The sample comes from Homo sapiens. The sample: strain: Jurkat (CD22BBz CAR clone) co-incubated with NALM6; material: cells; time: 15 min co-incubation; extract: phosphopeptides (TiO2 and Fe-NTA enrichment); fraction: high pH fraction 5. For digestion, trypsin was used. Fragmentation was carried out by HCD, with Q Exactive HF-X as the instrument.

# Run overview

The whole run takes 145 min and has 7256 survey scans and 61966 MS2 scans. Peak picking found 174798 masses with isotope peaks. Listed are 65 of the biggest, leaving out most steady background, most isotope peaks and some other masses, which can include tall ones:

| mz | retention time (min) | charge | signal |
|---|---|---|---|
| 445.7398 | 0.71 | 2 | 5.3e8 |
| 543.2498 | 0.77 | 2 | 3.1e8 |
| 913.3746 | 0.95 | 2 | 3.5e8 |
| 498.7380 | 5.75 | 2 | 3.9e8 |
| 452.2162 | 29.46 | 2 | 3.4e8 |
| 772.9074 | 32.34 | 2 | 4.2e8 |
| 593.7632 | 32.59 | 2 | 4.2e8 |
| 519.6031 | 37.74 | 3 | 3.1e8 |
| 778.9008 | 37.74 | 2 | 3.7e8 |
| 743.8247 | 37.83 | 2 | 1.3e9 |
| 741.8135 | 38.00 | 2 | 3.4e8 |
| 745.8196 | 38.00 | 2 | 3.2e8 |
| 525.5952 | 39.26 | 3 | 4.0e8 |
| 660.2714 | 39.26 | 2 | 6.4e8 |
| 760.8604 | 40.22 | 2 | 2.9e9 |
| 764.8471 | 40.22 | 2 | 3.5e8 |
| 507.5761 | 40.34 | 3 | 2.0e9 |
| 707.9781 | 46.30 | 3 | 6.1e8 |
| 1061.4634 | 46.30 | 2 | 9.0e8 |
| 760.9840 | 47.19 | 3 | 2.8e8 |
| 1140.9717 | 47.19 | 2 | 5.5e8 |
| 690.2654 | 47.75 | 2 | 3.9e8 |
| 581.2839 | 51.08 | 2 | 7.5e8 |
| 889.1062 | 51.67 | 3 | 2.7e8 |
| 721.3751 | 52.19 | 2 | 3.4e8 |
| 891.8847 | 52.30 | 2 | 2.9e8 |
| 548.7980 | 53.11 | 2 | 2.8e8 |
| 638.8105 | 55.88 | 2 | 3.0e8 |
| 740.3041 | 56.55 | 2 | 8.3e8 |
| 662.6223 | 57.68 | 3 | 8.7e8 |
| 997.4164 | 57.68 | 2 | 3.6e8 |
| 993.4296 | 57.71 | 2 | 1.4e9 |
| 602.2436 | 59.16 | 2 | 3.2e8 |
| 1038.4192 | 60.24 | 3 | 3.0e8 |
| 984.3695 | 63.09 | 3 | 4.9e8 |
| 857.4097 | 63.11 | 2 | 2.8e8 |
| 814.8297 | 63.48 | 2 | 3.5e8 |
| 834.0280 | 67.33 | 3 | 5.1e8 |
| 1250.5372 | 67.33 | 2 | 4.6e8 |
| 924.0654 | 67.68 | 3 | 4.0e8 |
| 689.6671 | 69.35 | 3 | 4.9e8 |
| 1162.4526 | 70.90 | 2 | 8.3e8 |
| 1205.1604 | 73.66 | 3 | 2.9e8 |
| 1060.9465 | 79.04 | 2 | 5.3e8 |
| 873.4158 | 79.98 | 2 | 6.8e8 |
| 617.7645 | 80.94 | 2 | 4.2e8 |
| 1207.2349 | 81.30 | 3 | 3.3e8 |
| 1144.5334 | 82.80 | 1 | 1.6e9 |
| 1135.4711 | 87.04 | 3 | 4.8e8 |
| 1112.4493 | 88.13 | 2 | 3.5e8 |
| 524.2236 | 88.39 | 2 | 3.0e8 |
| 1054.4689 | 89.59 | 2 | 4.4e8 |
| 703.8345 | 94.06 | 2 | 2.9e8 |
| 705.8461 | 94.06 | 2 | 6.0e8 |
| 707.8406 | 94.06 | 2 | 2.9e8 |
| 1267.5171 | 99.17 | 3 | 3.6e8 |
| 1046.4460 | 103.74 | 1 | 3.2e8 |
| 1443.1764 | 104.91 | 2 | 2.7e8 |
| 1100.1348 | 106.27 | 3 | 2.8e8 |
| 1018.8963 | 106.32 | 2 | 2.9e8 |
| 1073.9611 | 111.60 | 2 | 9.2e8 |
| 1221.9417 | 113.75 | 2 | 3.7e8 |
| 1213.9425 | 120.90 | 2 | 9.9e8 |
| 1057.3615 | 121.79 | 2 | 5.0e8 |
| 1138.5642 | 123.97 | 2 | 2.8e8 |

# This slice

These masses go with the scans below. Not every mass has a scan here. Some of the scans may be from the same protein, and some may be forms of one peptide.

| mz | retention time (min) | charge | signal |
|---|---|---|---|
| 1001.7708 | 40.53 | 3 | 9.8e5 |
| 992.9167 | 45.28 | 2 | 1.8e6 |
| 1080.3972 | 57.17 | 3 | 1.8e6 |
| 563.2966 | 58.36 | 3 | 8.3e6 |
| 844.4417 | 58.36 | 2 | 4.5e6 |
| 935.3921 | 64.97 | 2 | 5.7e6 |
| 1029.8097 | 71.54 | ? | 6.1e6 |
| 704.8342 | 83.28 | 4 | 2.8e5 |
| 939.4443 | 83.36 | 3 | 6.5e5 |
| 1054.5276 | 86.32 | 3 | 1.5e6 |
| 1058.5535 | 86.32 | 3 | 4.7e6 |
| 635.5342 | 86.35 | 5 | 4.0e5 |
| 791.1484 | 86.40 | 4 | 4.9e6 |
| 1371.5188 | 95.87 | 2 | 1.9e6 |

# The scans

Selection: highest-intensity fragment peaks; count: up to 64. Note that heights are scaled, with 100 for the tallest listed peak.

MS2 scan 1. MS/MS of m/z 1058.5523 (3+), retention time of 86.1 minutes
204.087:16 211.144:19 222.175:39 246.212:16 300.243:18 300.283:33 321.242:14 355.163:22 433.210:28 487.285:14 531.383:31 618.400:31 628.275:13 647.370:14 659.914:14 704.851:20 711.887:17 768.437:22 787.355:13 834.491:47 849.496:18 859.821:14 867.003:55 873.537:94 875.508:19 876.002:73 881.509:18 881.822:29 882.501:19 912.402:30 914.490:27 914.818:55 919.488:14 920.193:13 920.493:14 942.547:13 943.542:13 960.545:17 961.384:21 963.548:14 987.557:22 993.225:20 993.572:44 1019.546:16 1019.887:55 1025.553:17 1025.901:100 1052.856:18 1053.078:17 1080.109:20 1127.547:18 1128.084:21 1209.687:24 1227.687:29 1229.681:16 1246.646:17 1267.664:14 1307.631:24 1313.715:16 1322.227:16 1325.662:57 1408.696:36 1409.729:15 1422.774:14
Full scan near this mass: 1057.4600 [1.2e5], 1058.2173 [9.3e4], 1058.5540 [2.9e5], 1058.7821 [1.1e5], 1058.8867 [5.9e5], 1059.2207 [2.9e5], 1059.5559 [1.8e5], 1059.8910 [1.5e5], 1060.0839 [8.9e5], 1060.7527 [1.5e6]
Fragment annotation:
222.175 y2 +AK(+4.03)
321.242 y3 +V
531.383 y5 +PL
618.400 y6 +S
873.537 y9 +PAS
1127.547 y11 +SS(+79.97)
1325.662 y13 +PT
1128.084 y21++
433.210 b4
787.355 b7 +PEQ
919.488 b8 +K(+4.03)
1422.774 b13
711.887 b13++
768.437 b14++ +L
834.491 b15++ +K(+4.03)
942.547 y10-H3PO4
1227.687 y13-H3PO4
1307.631 y13-H2O
1408.696 y14-H3PO4
704.851 y14-H3PO4++
1313.715 y24-H2O++
1322.227 y25-H3PO4++
876.002 b16-H3PO4++
1025.901 parent-H3PO4+++
211.144 internal PL
246.212 internal LK(+4.03)
355.163 internal PEQ
487.285 internal PEQK(+4.03)
920.493 b8 M+1
943.542 y10-H3PO4 M+1
Sequence: VAFDPEQK(+4.03)PLHGVLK(+4.03)T(+79.97)PTSS(+79.97)PASSPLVAK(+4.03) (prob. 0.90); VAFDPEQK(+4.03)PLHGVLK(+4.03)T(+79.97)PTS(+79.97)SPASSPLVAK(+4.03) (prob. 0.05)

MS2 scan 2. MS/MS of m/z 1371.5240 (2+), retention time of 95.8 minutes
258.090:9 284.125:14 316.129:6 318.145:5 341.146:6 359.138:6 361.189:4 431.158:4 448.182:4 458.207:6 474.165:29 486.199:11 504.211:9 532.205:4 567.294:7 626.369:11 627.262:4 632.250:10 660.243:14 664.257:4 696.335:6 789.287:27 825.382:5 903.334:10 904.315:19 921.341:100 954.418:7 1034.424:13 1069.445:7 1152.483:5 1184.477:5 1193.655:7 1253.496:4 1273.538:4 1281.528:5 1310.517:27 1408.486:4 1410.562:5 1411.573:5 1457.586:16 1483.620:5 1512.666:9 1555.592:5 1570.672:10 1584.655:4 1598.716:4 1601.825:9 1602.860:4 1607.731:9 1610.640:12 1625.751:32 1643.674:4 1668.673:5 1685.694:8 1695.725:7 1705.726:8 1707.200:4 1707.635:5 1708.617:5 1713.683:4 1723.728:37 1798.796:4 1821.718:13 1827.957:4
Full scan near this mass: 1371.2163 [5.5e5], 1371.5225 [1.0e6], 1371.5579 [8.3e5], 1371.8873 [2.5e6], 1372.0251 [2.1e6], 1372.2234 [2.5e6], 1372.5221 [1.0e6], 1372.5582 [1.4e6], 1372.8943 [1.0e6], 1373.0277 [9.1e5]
Fragment annotation:
448.182 y3 +WEN
664.257 y5 +TD
921.341 y7 +PC(+57.02)
1034.424 y8 +L
1708.617 b14
431.158 y3-NH3
903.334 y7-H2O
904.315 y7-NH3
1152.483 b10-H3PO4
1281.528 b11-H3PO4
1410.562 b12-H3PO4
1610.640 b14-H3PO4
1723.728 b15-H3PO4
359.138 internal PC(+57.02)T
474.165 internal PC(+57.02)TD
532.205 internal TDWE
660.243 internal PC(+57.02)TDW
789.287 internal PC(+57.02)TDWE
1411.573 b12-H3PO4 M+1
Sequence: IK(+4.03)EAS(+79.97)PES(+79.97)EDEEEALPC(+57.02)TDWEN (prob. 0.90)

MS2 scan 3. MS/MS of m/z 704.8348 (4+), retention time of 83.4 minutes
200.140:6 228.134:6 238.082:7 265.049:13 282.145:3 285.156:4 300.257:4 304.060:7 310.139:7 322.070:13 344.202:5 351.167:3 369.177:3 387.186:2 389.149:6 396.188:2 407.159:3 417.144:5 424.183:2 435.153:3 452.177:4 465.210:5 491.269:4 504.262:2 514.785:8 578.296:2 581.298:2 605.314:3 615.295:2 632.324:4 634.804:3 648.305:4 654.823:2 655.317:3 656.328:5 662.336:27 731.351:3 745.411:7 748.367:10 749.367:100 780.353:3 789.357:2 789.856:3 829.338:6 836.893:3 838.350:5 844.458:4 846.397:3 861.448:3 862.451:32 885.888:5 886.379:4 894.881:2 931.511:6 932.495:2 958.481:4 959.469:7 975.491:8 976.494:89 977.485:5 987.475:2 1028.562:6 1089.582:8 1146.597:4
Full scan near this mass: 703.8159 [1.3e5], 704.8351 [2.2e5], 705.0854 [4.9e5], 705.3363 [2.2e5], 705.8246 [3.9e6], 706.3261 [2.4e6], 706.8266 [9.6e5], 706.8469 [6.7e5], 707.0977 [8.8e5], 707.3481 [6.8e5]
Fragment annotation:
504.262 y4
632.324 y5 +Q
745.411 y6 +L
931.511 y8 +SV
1028.562 y9 +P
514.785 y9++
654.823 y11++ +S(+79.97)L
491.269 b10++
838.350 b15++
894.881 b16++ +L
387.186 y3-H2O
615.295 y5-NH3
789.357 b15-H3PO4++
829.338 b15-H2O++
885.888 b16-H2O++
886.379 b16-NH3++
987.475 b19-H3PO4++
789.856 b15-H3PO4++ M+1
Sequence: KGAASPVLQEDHC(+57.02)DS(+79.97)LPSVLQVEEK (prob. 0.55); KGAAS(+79.97)PVLQEDHC(+57.02)DSLPSVLQVEEK (prob. 0.30)

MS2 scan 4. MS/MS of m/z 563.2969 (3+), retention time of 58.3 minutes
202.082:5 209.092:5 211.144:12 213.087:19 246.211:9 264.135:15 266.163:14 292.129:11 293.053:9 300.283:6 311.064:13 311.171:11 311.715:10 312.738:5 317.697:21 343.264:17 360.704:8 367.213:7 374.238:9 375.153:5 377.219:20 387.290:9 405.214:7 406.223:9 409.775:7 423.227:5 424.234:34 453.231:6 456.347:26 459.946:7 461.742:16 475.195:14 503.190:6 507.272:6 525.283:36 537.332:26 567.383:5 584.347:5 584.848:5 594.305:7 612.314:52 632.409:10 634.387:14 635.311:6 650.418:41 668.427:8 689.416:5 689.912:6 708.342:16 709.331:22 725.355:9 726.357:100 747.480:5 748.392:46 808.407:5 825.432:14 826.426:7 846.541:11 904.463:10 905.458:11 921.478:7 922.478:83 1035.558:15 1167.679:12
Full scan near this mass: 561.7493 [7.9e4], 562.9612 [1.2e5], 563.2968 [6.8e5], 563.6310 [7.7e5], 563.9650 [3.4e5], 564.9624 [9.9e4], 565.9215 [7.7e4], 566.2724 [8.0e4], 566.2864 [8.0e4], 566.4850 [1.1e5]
Fragment annotation:
266.163 y2 +DK(+4.03)
367.213 y3 +T
424.234 y4 +G
525.283 y5 +T
612.314 y6 +S
726.357 y7 +N
825.432 y8 +V
922.478 y9 +P
461.742 y9++
1035.558 y10 +I
1167.679 y11 +K(+4.03)
584.347 y11++
689.416 y13++ +PI
459.946 y13+++
311.064 b2 +ET(+79.97)
406.223 y4-H2O
507.272 y5-H2O
594.305 y6-H2O
708.342 y7-H2O
709.331 y7-NH3
808.407 y8-NH3
904.463 y9-H2O
905.458 y9-NH3
453.231 y9-NH3++
213.087 b2-H3PO4
293.053 b2-H2O
423.227 b4-H3PO4
503.190 b4-H2O
635.311 b5-H2O
668.427 b6-H3PO4
748.392 b6-H2O
202.082 internal NS
211.144 internal PI
246.211 internal IK(+4.03)
311.171 internal PVN
343.264 internal PIK(+4.03)
375.153 internal TGTD
456.347 internal PIK(+4.03)I
584.848 y11++ M+1
689.912 y13++ M+1
Sequence: ET(+79.97)PIK(+4.03)IPVNSTGTDK(+4.03) (prob. 0.99)

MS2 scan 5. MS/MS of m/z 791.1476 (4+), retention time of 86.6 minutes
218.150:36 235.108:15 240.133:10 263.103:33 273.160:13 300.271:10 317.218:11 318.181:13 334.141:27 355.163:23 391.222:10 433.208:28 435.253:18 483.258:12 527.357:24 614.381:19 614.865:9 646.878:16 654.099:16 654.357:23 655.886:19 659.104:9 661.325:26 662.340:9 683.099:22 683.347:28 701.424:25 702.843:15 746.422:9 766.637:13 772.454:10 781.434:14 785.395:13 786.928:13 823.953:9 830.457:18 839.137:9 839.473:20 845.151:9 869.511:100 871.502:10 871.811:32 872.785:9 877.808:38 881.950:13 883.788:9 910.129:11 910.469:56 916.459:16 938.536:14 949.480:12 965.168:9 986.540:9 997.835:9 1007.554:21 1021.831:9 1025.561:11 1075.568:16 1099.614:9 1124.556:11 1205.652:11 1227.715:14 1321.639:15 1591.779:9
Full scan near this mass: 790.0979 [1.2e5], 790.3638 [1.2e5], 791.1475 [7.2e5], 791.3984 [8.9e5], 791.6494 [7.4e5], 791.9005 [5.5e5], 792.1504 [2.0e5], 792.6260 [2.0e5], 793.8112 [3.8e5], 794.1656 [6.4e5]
Fragment annotation:
218.150 y2 +AK
317.218 y3 +V
527.357 y5 +PL
614.381 y6 +S
701.424 y7 +S
772.454 y8 +A
869.511 y9 +P
435.253 y9++
1321.639 y13
661.325 y13++
910.469 y25+++
997.835 y27+++ +FD
318.181 b3 +VAF
433.208 b4 +D
830.457 b15++
938.536 y10-H3PO4
1025.561 y11-H3PO4
702.843 y14-H3PO4++
334.141 internal AFD
355.163 internal PEQ
483.258 internal PEQK
Sequence: VAFDPEQKPLHGVLKT(+79.97)PTSS(+79.97)PASSPLVAK (prob. 0.85); VAFDPEQKPLHGVLKT(+79.97)PTS(+79.97)SPASSPLVAK (prob. 0.10)

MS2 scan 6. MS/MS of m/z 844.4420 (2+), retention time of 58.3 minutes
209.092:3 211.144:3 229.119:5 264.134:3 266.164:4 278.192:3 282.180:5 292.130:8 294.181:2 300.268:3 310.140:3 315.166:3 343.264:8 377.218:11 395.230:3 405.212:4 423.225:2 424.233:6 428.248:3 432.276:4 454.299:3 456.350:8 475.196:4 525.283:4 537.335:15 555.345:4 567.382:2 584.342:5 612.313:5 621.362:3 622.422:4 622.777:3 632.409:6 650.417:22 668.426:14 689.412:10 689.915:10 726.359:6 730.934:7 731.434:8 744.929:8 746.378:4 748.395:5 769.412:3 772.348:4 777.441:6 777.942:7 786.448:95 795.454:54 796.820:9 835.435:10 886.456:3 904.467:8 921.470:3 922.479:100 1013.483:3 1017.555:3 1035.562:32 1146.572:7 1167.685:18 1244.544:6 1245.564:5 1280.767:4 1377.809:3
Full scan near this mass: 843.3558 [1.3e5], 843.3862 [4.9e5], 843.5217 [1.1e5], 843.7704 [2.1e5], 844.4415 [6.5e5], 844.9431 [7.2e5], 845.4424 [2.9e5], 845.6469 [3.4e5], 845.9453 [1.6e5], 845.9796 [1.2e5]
Same neutral mass as scan 4, in a different charge state and at about the same time. Recurring here: that scan's y5, y6, y7, y9, y10, y11, y11++ and y13++.
Fragment annotation:
266.164 y2 +DK(+4.03)
424.233 y4 +GT
525.283 y5 +T
612.313 y6 +S
726.359 y7 +N
922.479 y9 +PV
1035.562 y10 +I
1167.685 y11 +K(+4.03)
584.342 y11++
1280.767 y12 +I
1377.809 y13 +P
689.412 y13++
904.467 y9-H2O
1017.555 y10-H2O
730.934 y14-H3PO4++
310.140 b3-H3PO4
423.225 b4-H3PO4
555.345 b5-H3PO4
668.426 b6-H3PO4
748.395 b6-H2O
1146.572 b10-NH3
795.454 parent-H3PO4++
835.435 parent-H2O++
211.144 internal PI
343.264 internal PIK(+4.03)
456.350 internal PIK(+4.03)I
689.915 y13++ M+1
731.434 y14-H3PO4++ M+1
Sequence: ET(+79.97)PIK(+4.03)IPVNSTGTDK(+4.03) (prob. 0.99)

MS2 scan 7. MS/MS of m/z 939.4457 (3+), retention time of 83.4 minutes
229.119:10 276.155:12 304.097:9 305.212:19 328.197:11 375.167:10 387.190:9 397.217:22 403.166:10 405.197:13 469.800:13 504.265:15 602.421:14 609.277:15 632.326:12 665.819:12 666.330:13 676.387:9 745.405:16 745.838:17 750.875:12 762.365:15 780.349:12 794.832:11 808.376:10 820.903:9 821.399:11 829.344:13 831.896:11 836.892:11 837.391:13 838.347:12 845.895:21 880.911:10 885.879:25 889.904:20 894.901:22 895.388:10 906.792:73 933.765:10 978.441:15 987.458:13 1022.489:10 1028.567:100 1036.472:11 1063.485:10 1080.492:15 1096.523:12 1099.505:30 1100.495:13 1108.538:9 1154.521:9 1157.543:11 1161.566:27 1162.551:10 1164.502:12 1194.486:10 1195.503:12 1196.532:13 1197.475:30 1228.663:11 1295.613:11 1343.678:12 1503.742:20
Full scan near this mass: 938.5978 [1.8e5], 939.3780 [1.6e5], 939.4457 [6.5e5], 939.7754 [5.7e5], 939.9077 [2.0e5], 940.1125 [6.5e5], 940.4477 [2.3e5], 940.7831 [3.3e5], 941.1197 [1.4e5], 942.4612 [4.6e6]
Fragment annotation:
276.155 y2 +EK
405.197 y3 +E
504.265 y4 +V
632.326 y5 +Q
745.405 y6 +L
1028.567 y9 +PSV
1228.663 y11 +SL
1503.742 y13 +C(+57.02)D
820.903 y14++ +H
1161.566 y20++
328.197 b4
794.832 b14++
838.347 b15++ +S
894.901 b16++ +L
1036.472 b19++ +PSV
387.190 y3-H2O
1295.613 y24-H3PO4++
397.217 b5-H3PO4
745.838 b14-H3PO4++
829.344 b15-H2O++
845.895 b16-H3PO4++
885.879 b16-H2O++
987.458 b19-H3PO4++
906.792 parent-H3PO4+++
933.765 parent-NH3+++
229.119 internal VE
821.399 y14++ M+1
Sequence: KGAAS(+79.97)PVLQEDHC(+57.02)DSLPSVLQVEEK (prob. 0.99)

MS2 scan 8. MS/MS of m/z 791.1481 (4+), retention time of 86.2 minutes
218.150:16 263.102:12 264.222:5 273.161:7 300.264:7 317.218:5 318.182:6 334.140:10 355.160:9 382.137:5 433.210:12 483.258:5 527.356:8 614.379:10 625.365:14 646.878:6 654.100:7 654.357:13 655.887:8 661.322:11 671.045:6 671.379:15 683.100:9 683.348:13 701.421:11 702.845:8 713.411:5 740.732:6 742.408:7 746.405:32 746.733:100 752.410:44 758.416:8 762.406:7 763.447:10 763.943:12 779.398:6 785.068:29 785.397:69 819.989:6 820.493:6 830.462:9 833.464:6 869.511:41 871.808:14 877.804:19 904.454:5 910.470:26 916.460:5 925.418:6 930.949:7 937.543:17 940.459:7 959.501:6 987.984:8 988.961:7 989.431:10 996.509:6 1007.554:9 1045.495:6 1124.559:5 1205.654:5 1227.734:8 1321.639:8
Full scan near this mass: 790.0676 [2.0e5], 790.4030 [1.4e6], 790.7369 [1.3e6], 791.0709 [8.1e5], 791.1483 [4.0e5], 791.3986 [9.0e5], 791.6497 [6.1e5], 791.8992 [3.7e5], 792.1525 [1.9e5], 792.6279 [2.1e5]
Same precursor as scan 5 and at about the same time. Recurring here: scan 5's y2, y3, y5, y7, y9, y13, y13++ and y25+++.
Fragment annotation:
218.150 y2 +AK
317.218 y3 +V
527.356 y5 +PL
701.421 y7 +SS
869.511 y9 +PA
1321.639 y13
661.322 y13++
910.470 y25+++
318.182 b3 +VAF
433.210 b4 +D
830.462 b15++
702.845 y14-H3PO4++
334.140 internal AFD
355.160 internal PEQ
483.258 internal PEQK
Sequence: VAFDPEQKPLHGVLKT(+79.97)PTSS(+79.97)PASSPLVAK (prob. 0.65); VAFDPEQKPLHGVLKT(+79.97)PTS(+79.97)SPASSPLVAK (prob. 0.15); VAFDPEQKPLHGVLKT(+79.97)PT(+79.97)SSPASSPLVAK (prob. 0.05)

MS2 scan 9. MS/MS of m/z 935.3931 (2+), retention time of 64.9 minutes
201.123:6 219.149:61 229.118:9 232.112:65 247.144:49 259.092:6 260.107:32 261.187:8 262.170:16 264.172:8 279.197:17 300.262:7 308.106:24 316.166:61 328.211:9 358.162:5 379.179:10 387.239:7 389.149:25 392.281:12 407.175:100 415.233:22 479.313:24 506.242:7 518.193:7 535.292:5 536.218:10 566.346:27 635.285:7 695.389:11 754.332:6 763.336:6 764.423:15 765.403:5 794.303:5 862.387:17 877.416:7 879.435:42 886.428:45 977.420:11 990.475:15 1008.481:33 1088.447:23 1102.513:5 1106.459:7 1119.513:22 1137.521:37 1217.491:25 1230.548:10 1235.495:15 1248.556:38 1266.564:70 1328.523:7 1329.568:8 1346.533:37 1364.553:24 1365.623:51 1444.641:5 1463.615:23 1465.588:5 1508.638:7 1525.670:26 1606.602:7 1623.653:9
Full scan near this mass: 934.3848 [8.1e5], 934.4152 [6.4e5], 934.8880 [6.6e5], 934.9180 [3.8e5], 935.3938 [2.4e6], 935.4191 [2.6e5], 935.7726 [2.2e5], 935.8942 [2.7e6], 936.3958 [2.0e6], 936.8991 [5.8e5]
Fragment annotation:
279.197 y2 +QK(+4.03)
392.281 y3 +L
479.313 y4 +S
566.346 y5 +S
695.389 y6 +E
862.387 y7 +S(+79.97)
977.420 y8 +D
1106.459 y9 +E
1235.495 y10 +E
1364.553 y11 +E
1463.615 y12 +V
1623.653 y13 +C(+57.02)
247.144 b2 +VF
407.175 b3 +C(+57.02)
506.242 b4 +V
635.285 b5 +E
261.187 y2-H2O
262.170 y2-NH3
879.435 y8-H3PO4
1008.481 y9-H3PO4
1088.447 y9-H2O
1137.521 y10-H3PO4
1217.491 y10-H2O
1266.564 y11-H3PO4
1346.533 y11-H2O
1365.623 y12-H3PO4
1525.670 y13-H3PO4
1606.602 y13-NH3
763.336 y13-H3PO4++
219.149 a2
379.179 a3
201.123 internal SL
229.118 internal VE
232.112 internal C(+57.02)V-CO
259.092 internal EE
260.107 internal C(+57.02)V
308.106 internal FC(+57.02)
358.162 internal VEE
389.149 internal C(+57.02)VE
518.193 internal C(+57.02)VEE
536.218 internal FC(+57.02)VE
Sequence: VFC(+57.02)VEEEDS(+79.97)ESSLQK(+4.03) (prob. 0.99)

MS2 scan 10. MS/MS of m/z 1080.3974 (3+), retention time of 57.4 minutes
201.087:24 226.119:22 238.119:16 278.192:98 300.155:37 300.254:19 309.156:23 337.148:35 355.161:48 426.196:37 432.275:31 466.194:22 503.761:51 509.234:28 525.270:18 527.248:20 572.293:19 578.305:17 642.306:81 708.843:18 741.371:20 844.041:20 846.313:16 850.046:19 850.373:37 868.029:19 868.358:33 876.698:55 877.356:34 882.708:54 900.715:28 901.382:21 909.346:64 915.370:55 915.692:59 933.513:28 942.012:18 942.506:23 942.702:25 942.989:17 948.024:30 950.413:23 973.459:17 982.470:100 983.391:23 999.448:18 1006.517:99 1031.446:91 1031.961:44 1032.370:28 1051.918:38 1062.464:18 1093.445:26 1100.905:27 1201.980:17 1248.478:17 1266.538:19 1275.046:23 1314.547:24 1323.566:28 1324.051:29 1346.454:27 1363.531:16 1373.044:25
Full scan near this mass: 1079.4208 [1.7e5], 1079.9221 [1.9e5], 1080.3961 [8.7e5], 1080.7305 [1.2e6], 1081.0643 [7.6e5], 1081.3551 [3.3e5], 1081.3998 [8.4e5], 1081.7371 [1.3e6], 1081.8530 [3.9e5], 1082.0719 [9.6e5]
Fragment annotation:
642.306 y5
741.371 y6 +V
1006.517 y9 +PPA
503.761 y9++
572.293 y10++ +H
708.843 y13++ +GSE
300.155 b3 +VAE
525.270 b6 +PGA
578.305 y5-CH4SO
Sequence: VAEPGAEAT(+79.97)S(+79.97)S(+79.97)TGEES(+79.97)GSEHPPAVPM(+15.99)HNK (prob. 0.15); VAEPGAEATS(+79.97)S(+79.97)T(+79.97)GEES(+79.97)GSEHPPAVPM(+15.99)HNK (prob. 0.10); VAEPGAEATS(+79.97)S(+79.97)TGEES(+79.97)GS(+79.97)EHPPAVPM(+15.99)HNK (prob. 0.10); VAEPGAEAT(+79.97)S(+79.97)ST(+79.97)GEES(+79.97)GSEHPPAVPM(+15.99)HNK (prob. 0.05)

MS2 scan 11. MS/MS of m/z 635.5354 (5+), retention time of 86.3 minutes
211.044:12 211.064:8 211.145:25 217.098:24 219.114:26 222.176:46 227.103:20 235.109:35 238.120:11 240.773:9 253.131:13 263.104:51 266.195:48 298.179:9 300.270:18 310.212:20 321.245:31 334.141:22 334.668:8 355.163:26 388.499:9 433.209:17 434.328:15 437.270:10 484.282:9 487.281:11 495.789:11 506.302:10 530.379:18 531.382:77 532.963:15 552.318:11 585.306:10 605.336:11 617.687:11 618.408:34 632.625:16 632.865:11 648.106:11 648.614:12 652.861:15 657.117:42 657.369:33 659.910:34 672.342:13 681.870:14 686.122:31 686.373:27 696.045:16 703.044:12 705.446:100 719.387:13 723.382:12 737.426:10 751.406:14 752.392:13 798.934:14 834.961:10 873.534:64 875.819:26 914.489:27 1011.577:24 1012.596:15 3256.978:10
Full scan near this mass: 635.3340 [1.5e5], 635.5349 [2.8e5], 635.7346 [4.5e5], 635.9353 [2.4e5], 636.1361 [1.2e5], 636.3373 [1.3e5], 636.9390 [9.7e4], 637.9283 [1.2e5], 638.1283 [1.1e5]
Fragment annotation:
222.176 y2 +AK(+4.03)
321.245 y3 +V
434.328 y4 +L
531.382 y5 +P
266.195 y5++
618.408 y6 +S
705.446 y7 +S
873.534 y9 +PA
437.270 y9++
752.392 y21+++
914.489 y25+++
433.209 b4
298.179 internal SPL
310.212 internal PLV
334.141 internal AFD
355.163 internal PEQ
487.281 internal PEQK(+4.03)
Sequence: VAFDPEQK(+4.03)PLHGVLK(+4.03)T(+79.97)PTSS(+79.97)PASSPLVAK(+4.03) (prob. 0.45); VAFDPEQK(+4.03)PLHGVLK(+4.03)T(+79.97)PTS(+79.97)SPASSPLVAK(+4.03) (prob. 0.10); VAFDPEQK(+4.03)PLHGVLK(+4.03)TPT(+79.97)SS(+79.97)PASSPLVAK(+4.03) (prob. 0.10); VAFDPEQK(+4.03)PLHGVLK(+4.03)TPTS(+79.97)S(+79.97)PASSPLVAK(+4.03) (prob. 0.10)

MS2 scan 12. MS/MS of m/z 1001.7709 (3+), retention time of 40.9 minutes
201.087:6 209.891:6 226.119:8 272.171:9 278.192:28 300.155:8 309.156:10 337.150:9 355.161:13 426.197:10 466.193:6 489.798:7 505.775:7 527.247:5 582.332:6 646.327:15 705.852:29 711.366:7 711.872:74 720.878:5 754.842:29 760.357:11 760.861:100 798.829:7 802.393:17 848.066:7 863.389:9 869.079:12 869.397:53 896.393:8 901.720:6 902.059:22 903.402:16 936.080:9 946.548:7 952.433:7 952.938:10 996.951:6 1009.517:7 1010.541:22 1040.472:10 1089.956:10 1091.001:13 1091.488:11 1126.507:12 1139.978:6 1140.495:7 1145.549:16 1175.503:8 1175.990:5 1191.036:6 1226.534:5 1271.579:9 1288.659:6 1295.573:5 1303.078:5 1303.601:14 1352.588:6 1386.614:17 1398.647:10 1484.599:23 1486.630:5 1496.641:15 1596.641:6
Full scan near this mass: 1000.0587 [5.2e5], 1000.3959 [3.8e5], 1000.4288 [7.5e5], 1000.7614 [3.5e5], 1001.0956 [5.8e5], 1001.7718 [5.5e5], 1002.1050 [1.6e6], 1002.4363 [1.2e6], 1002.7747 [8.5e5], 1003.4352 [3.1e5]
Fragment annotation:
646.327 y5
1010.541 y9
505.775 y9++
1139.978 y21++
1175.503 y22++ +A
1352.588 y26++
902.059 y26+++
300.155 b3 +VAE
582.332 y5-CH4SO
946.548 y9-CH4SO
996.951 y19-H3PO4++
1040.472 y20-H3PO4++
1091.001 y21-H3PO4++
1126.507 y22-H3PO4++
1191.036 y23-H3PO4++
1226.534 y24-H3PO4++
1303.601 y26-H3PO4++
Sequence: VAEPGAEATSSTGEESGS(+79.97)EHPPAVPM(+15.99)HNK(+4.03) (prob. 0.30); VAEPGAEATSSTGEES(+79.97)GSEHPPAVPM(+15.99)HNK(+4.03) (prob. 0.25); VAEPGAEATSS(+79.97)TGEESGSEHPPAVPM(+15.99)HNK(+4.03) (prob. 0.20); VAEPGAEATSST(+79.97)GEESGSEHPPAVPM(+15.99)HNK(+4.03) (prob. 0.05)

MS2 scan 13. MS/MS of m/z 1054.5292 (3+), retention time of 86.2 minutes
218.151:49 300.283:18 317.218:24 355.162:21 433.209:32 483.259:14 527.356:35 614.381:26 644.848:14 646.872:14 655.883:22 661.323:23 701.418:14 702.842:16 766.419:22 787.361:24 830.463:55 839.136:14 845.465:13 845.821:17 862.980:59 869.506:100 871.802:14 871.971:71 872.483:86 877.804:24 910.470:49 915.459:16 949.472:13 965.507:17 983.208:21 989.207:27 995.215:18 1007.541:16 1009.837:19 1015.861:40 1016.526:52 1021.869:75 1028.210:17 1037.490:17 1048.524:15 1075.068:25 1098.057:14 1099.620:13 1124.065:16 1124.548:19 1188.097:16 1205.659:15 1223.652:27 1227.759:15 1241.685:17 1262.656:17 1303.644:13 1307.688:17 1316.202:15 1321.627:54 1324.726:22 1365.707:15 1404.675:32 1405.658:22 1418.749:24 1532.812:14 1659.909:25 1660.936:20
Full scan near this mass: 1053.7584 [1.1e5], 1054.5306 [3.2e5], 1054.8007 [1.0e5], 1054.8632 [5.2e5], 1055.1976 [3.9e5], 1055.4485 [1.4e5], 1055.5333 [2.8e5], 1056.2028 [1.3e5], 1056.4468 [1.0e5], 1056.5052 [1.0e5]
The same neutral mass as scan 5, in a different charge state and at about the same time. Shared peaks include that scan's y2, y3, y5, y6, y7, y9, y13 and y13++.
Fragment annotation:
218.151 y2 +AK
317.218 y3 +V
527.356 y5 +PL
614.381 y6 +S
701.418 y7 +S
869.506 y9 +PA
1321.627 y13
661.323 y13++
1124.065 y21++
1188.097 y22++ +K
433.209 b4
787.361 b7 +PEQ
915.459 b8 +K
1262.656 b11 +PLH
1418.749 b13 +GV
766.419 b14++ +L
1659.909 b15 +K
830.463 b15++
1223.652 y13-H3PO4
1303.644 y13-H2O
1404.675 y14-H3PO4
702.842 y14-H3PO4++
1075.068 y21-H3PO4++
1316.202 y25-H3PO4++
871.971 b16-H3PO4++
1098.057 b20-H3PO4++
1021.869 parent-H3PO4+++
1048.524 parent-H2O+++
355.162 internal PEQ
483.259 internal PEQK
Sequence: VAFDPEQKPLHGVLKT(+79.97)PTSS(+79.97)PASSPLVAK (prob. 0.80); VAFDPEQKPLHGVLKT(+79.97)PTS(+79.97)SPASSPLVAK (prob. 0.15)

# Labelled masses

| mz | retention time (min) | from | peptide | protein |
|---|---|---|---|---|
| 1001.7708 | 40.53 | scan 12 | VAEPGAEATSSTGEESGS(+79.97)EHPPAVPM(+15.99)HNK(+4.03) (site uncertain) | RRP1B |
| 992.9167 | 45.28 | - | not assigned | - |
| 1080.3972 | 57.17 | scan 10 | VAEPGAEAT(+79.97)S(+79.97)S(+79.97)TGEES(+79.97)GSEHPPAVPM(+15.99)HNK (only a guess) | RRP1B, if the peptide is right |
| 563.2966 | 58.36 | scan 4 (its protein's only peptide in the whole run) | ET(+79.97)PIK(+4.03)IPVNSTGTDK(+4.03) | MELK (rests on one peptide) |
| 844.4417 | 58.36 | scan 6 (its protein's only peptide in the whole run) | ET(+79.97)PIK(+4.03)IPVNSTGTDK(+4.03) | MELK (rests on one peptide) |
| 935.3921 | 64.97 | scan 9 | VFC(+57.02)VEEEDS(+79.97)ESSLQK(+4.03) | RRP1B |
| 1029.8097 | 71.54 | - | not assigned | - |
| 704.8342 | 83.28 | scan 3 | KGAASPVLQEDHC(+57.02)DS(+79.97)LPSVLQVEEK (site uncertain) | JMY |
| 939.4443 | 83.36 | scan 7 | KGAAS(+79.97)PVLQEDHC(+57.02)DSLPSVLQVEEK | JMY |
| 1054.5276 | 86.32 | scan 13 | VAFDPEQKPLHGVLKT(+79.97)PTSS(+79.97)PASSPLVAK (site uncertain) | RRP1B |
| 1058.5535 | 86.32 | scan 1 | VAFDPEQK(+4.03)PLHGVLK(+4.03)T(+79.97)PTSS(+79.97)PASSPLVAK(+4.03) (site uncertain) | RRP1B |
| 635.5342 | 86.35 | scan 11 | VAFDPEQK(+4.03)PLHGVLK(+4.03)T(+79.97)PTSS(+79.97)PASSPLVAK(+4.03) (only a guess) | RRP1B, if the peptide is right |
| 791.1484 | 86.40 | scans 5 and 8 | VAFDPEQKPLHGVLKT(+79.97)PTSS(+79.97)PASSPLVAK (site uncertain) | RRP1B |
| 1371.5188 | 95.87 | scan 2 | IK(+4.03)EAS(+79.97)PES(+79.97)EDEEEALPC(+57.02)TDWEN | JMY |

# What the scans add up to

- Scans 1, 5, 8, 9, 12 and 13: 3 peptides of Ribosomal RNA processing protein 1 homolog B (RRP1B, Q14684). These scans cover residues 384-398, 443-471 and 713-741 of its 758 residues. Scans 10 and 11 may belong here too.
- Scans 2, 3 and 7: 2 peptides of Junction-mediating and -regulatory protein (JMY, Q8N9B5). These scans cover residues 709-733 and 967-988 of its 988 residues.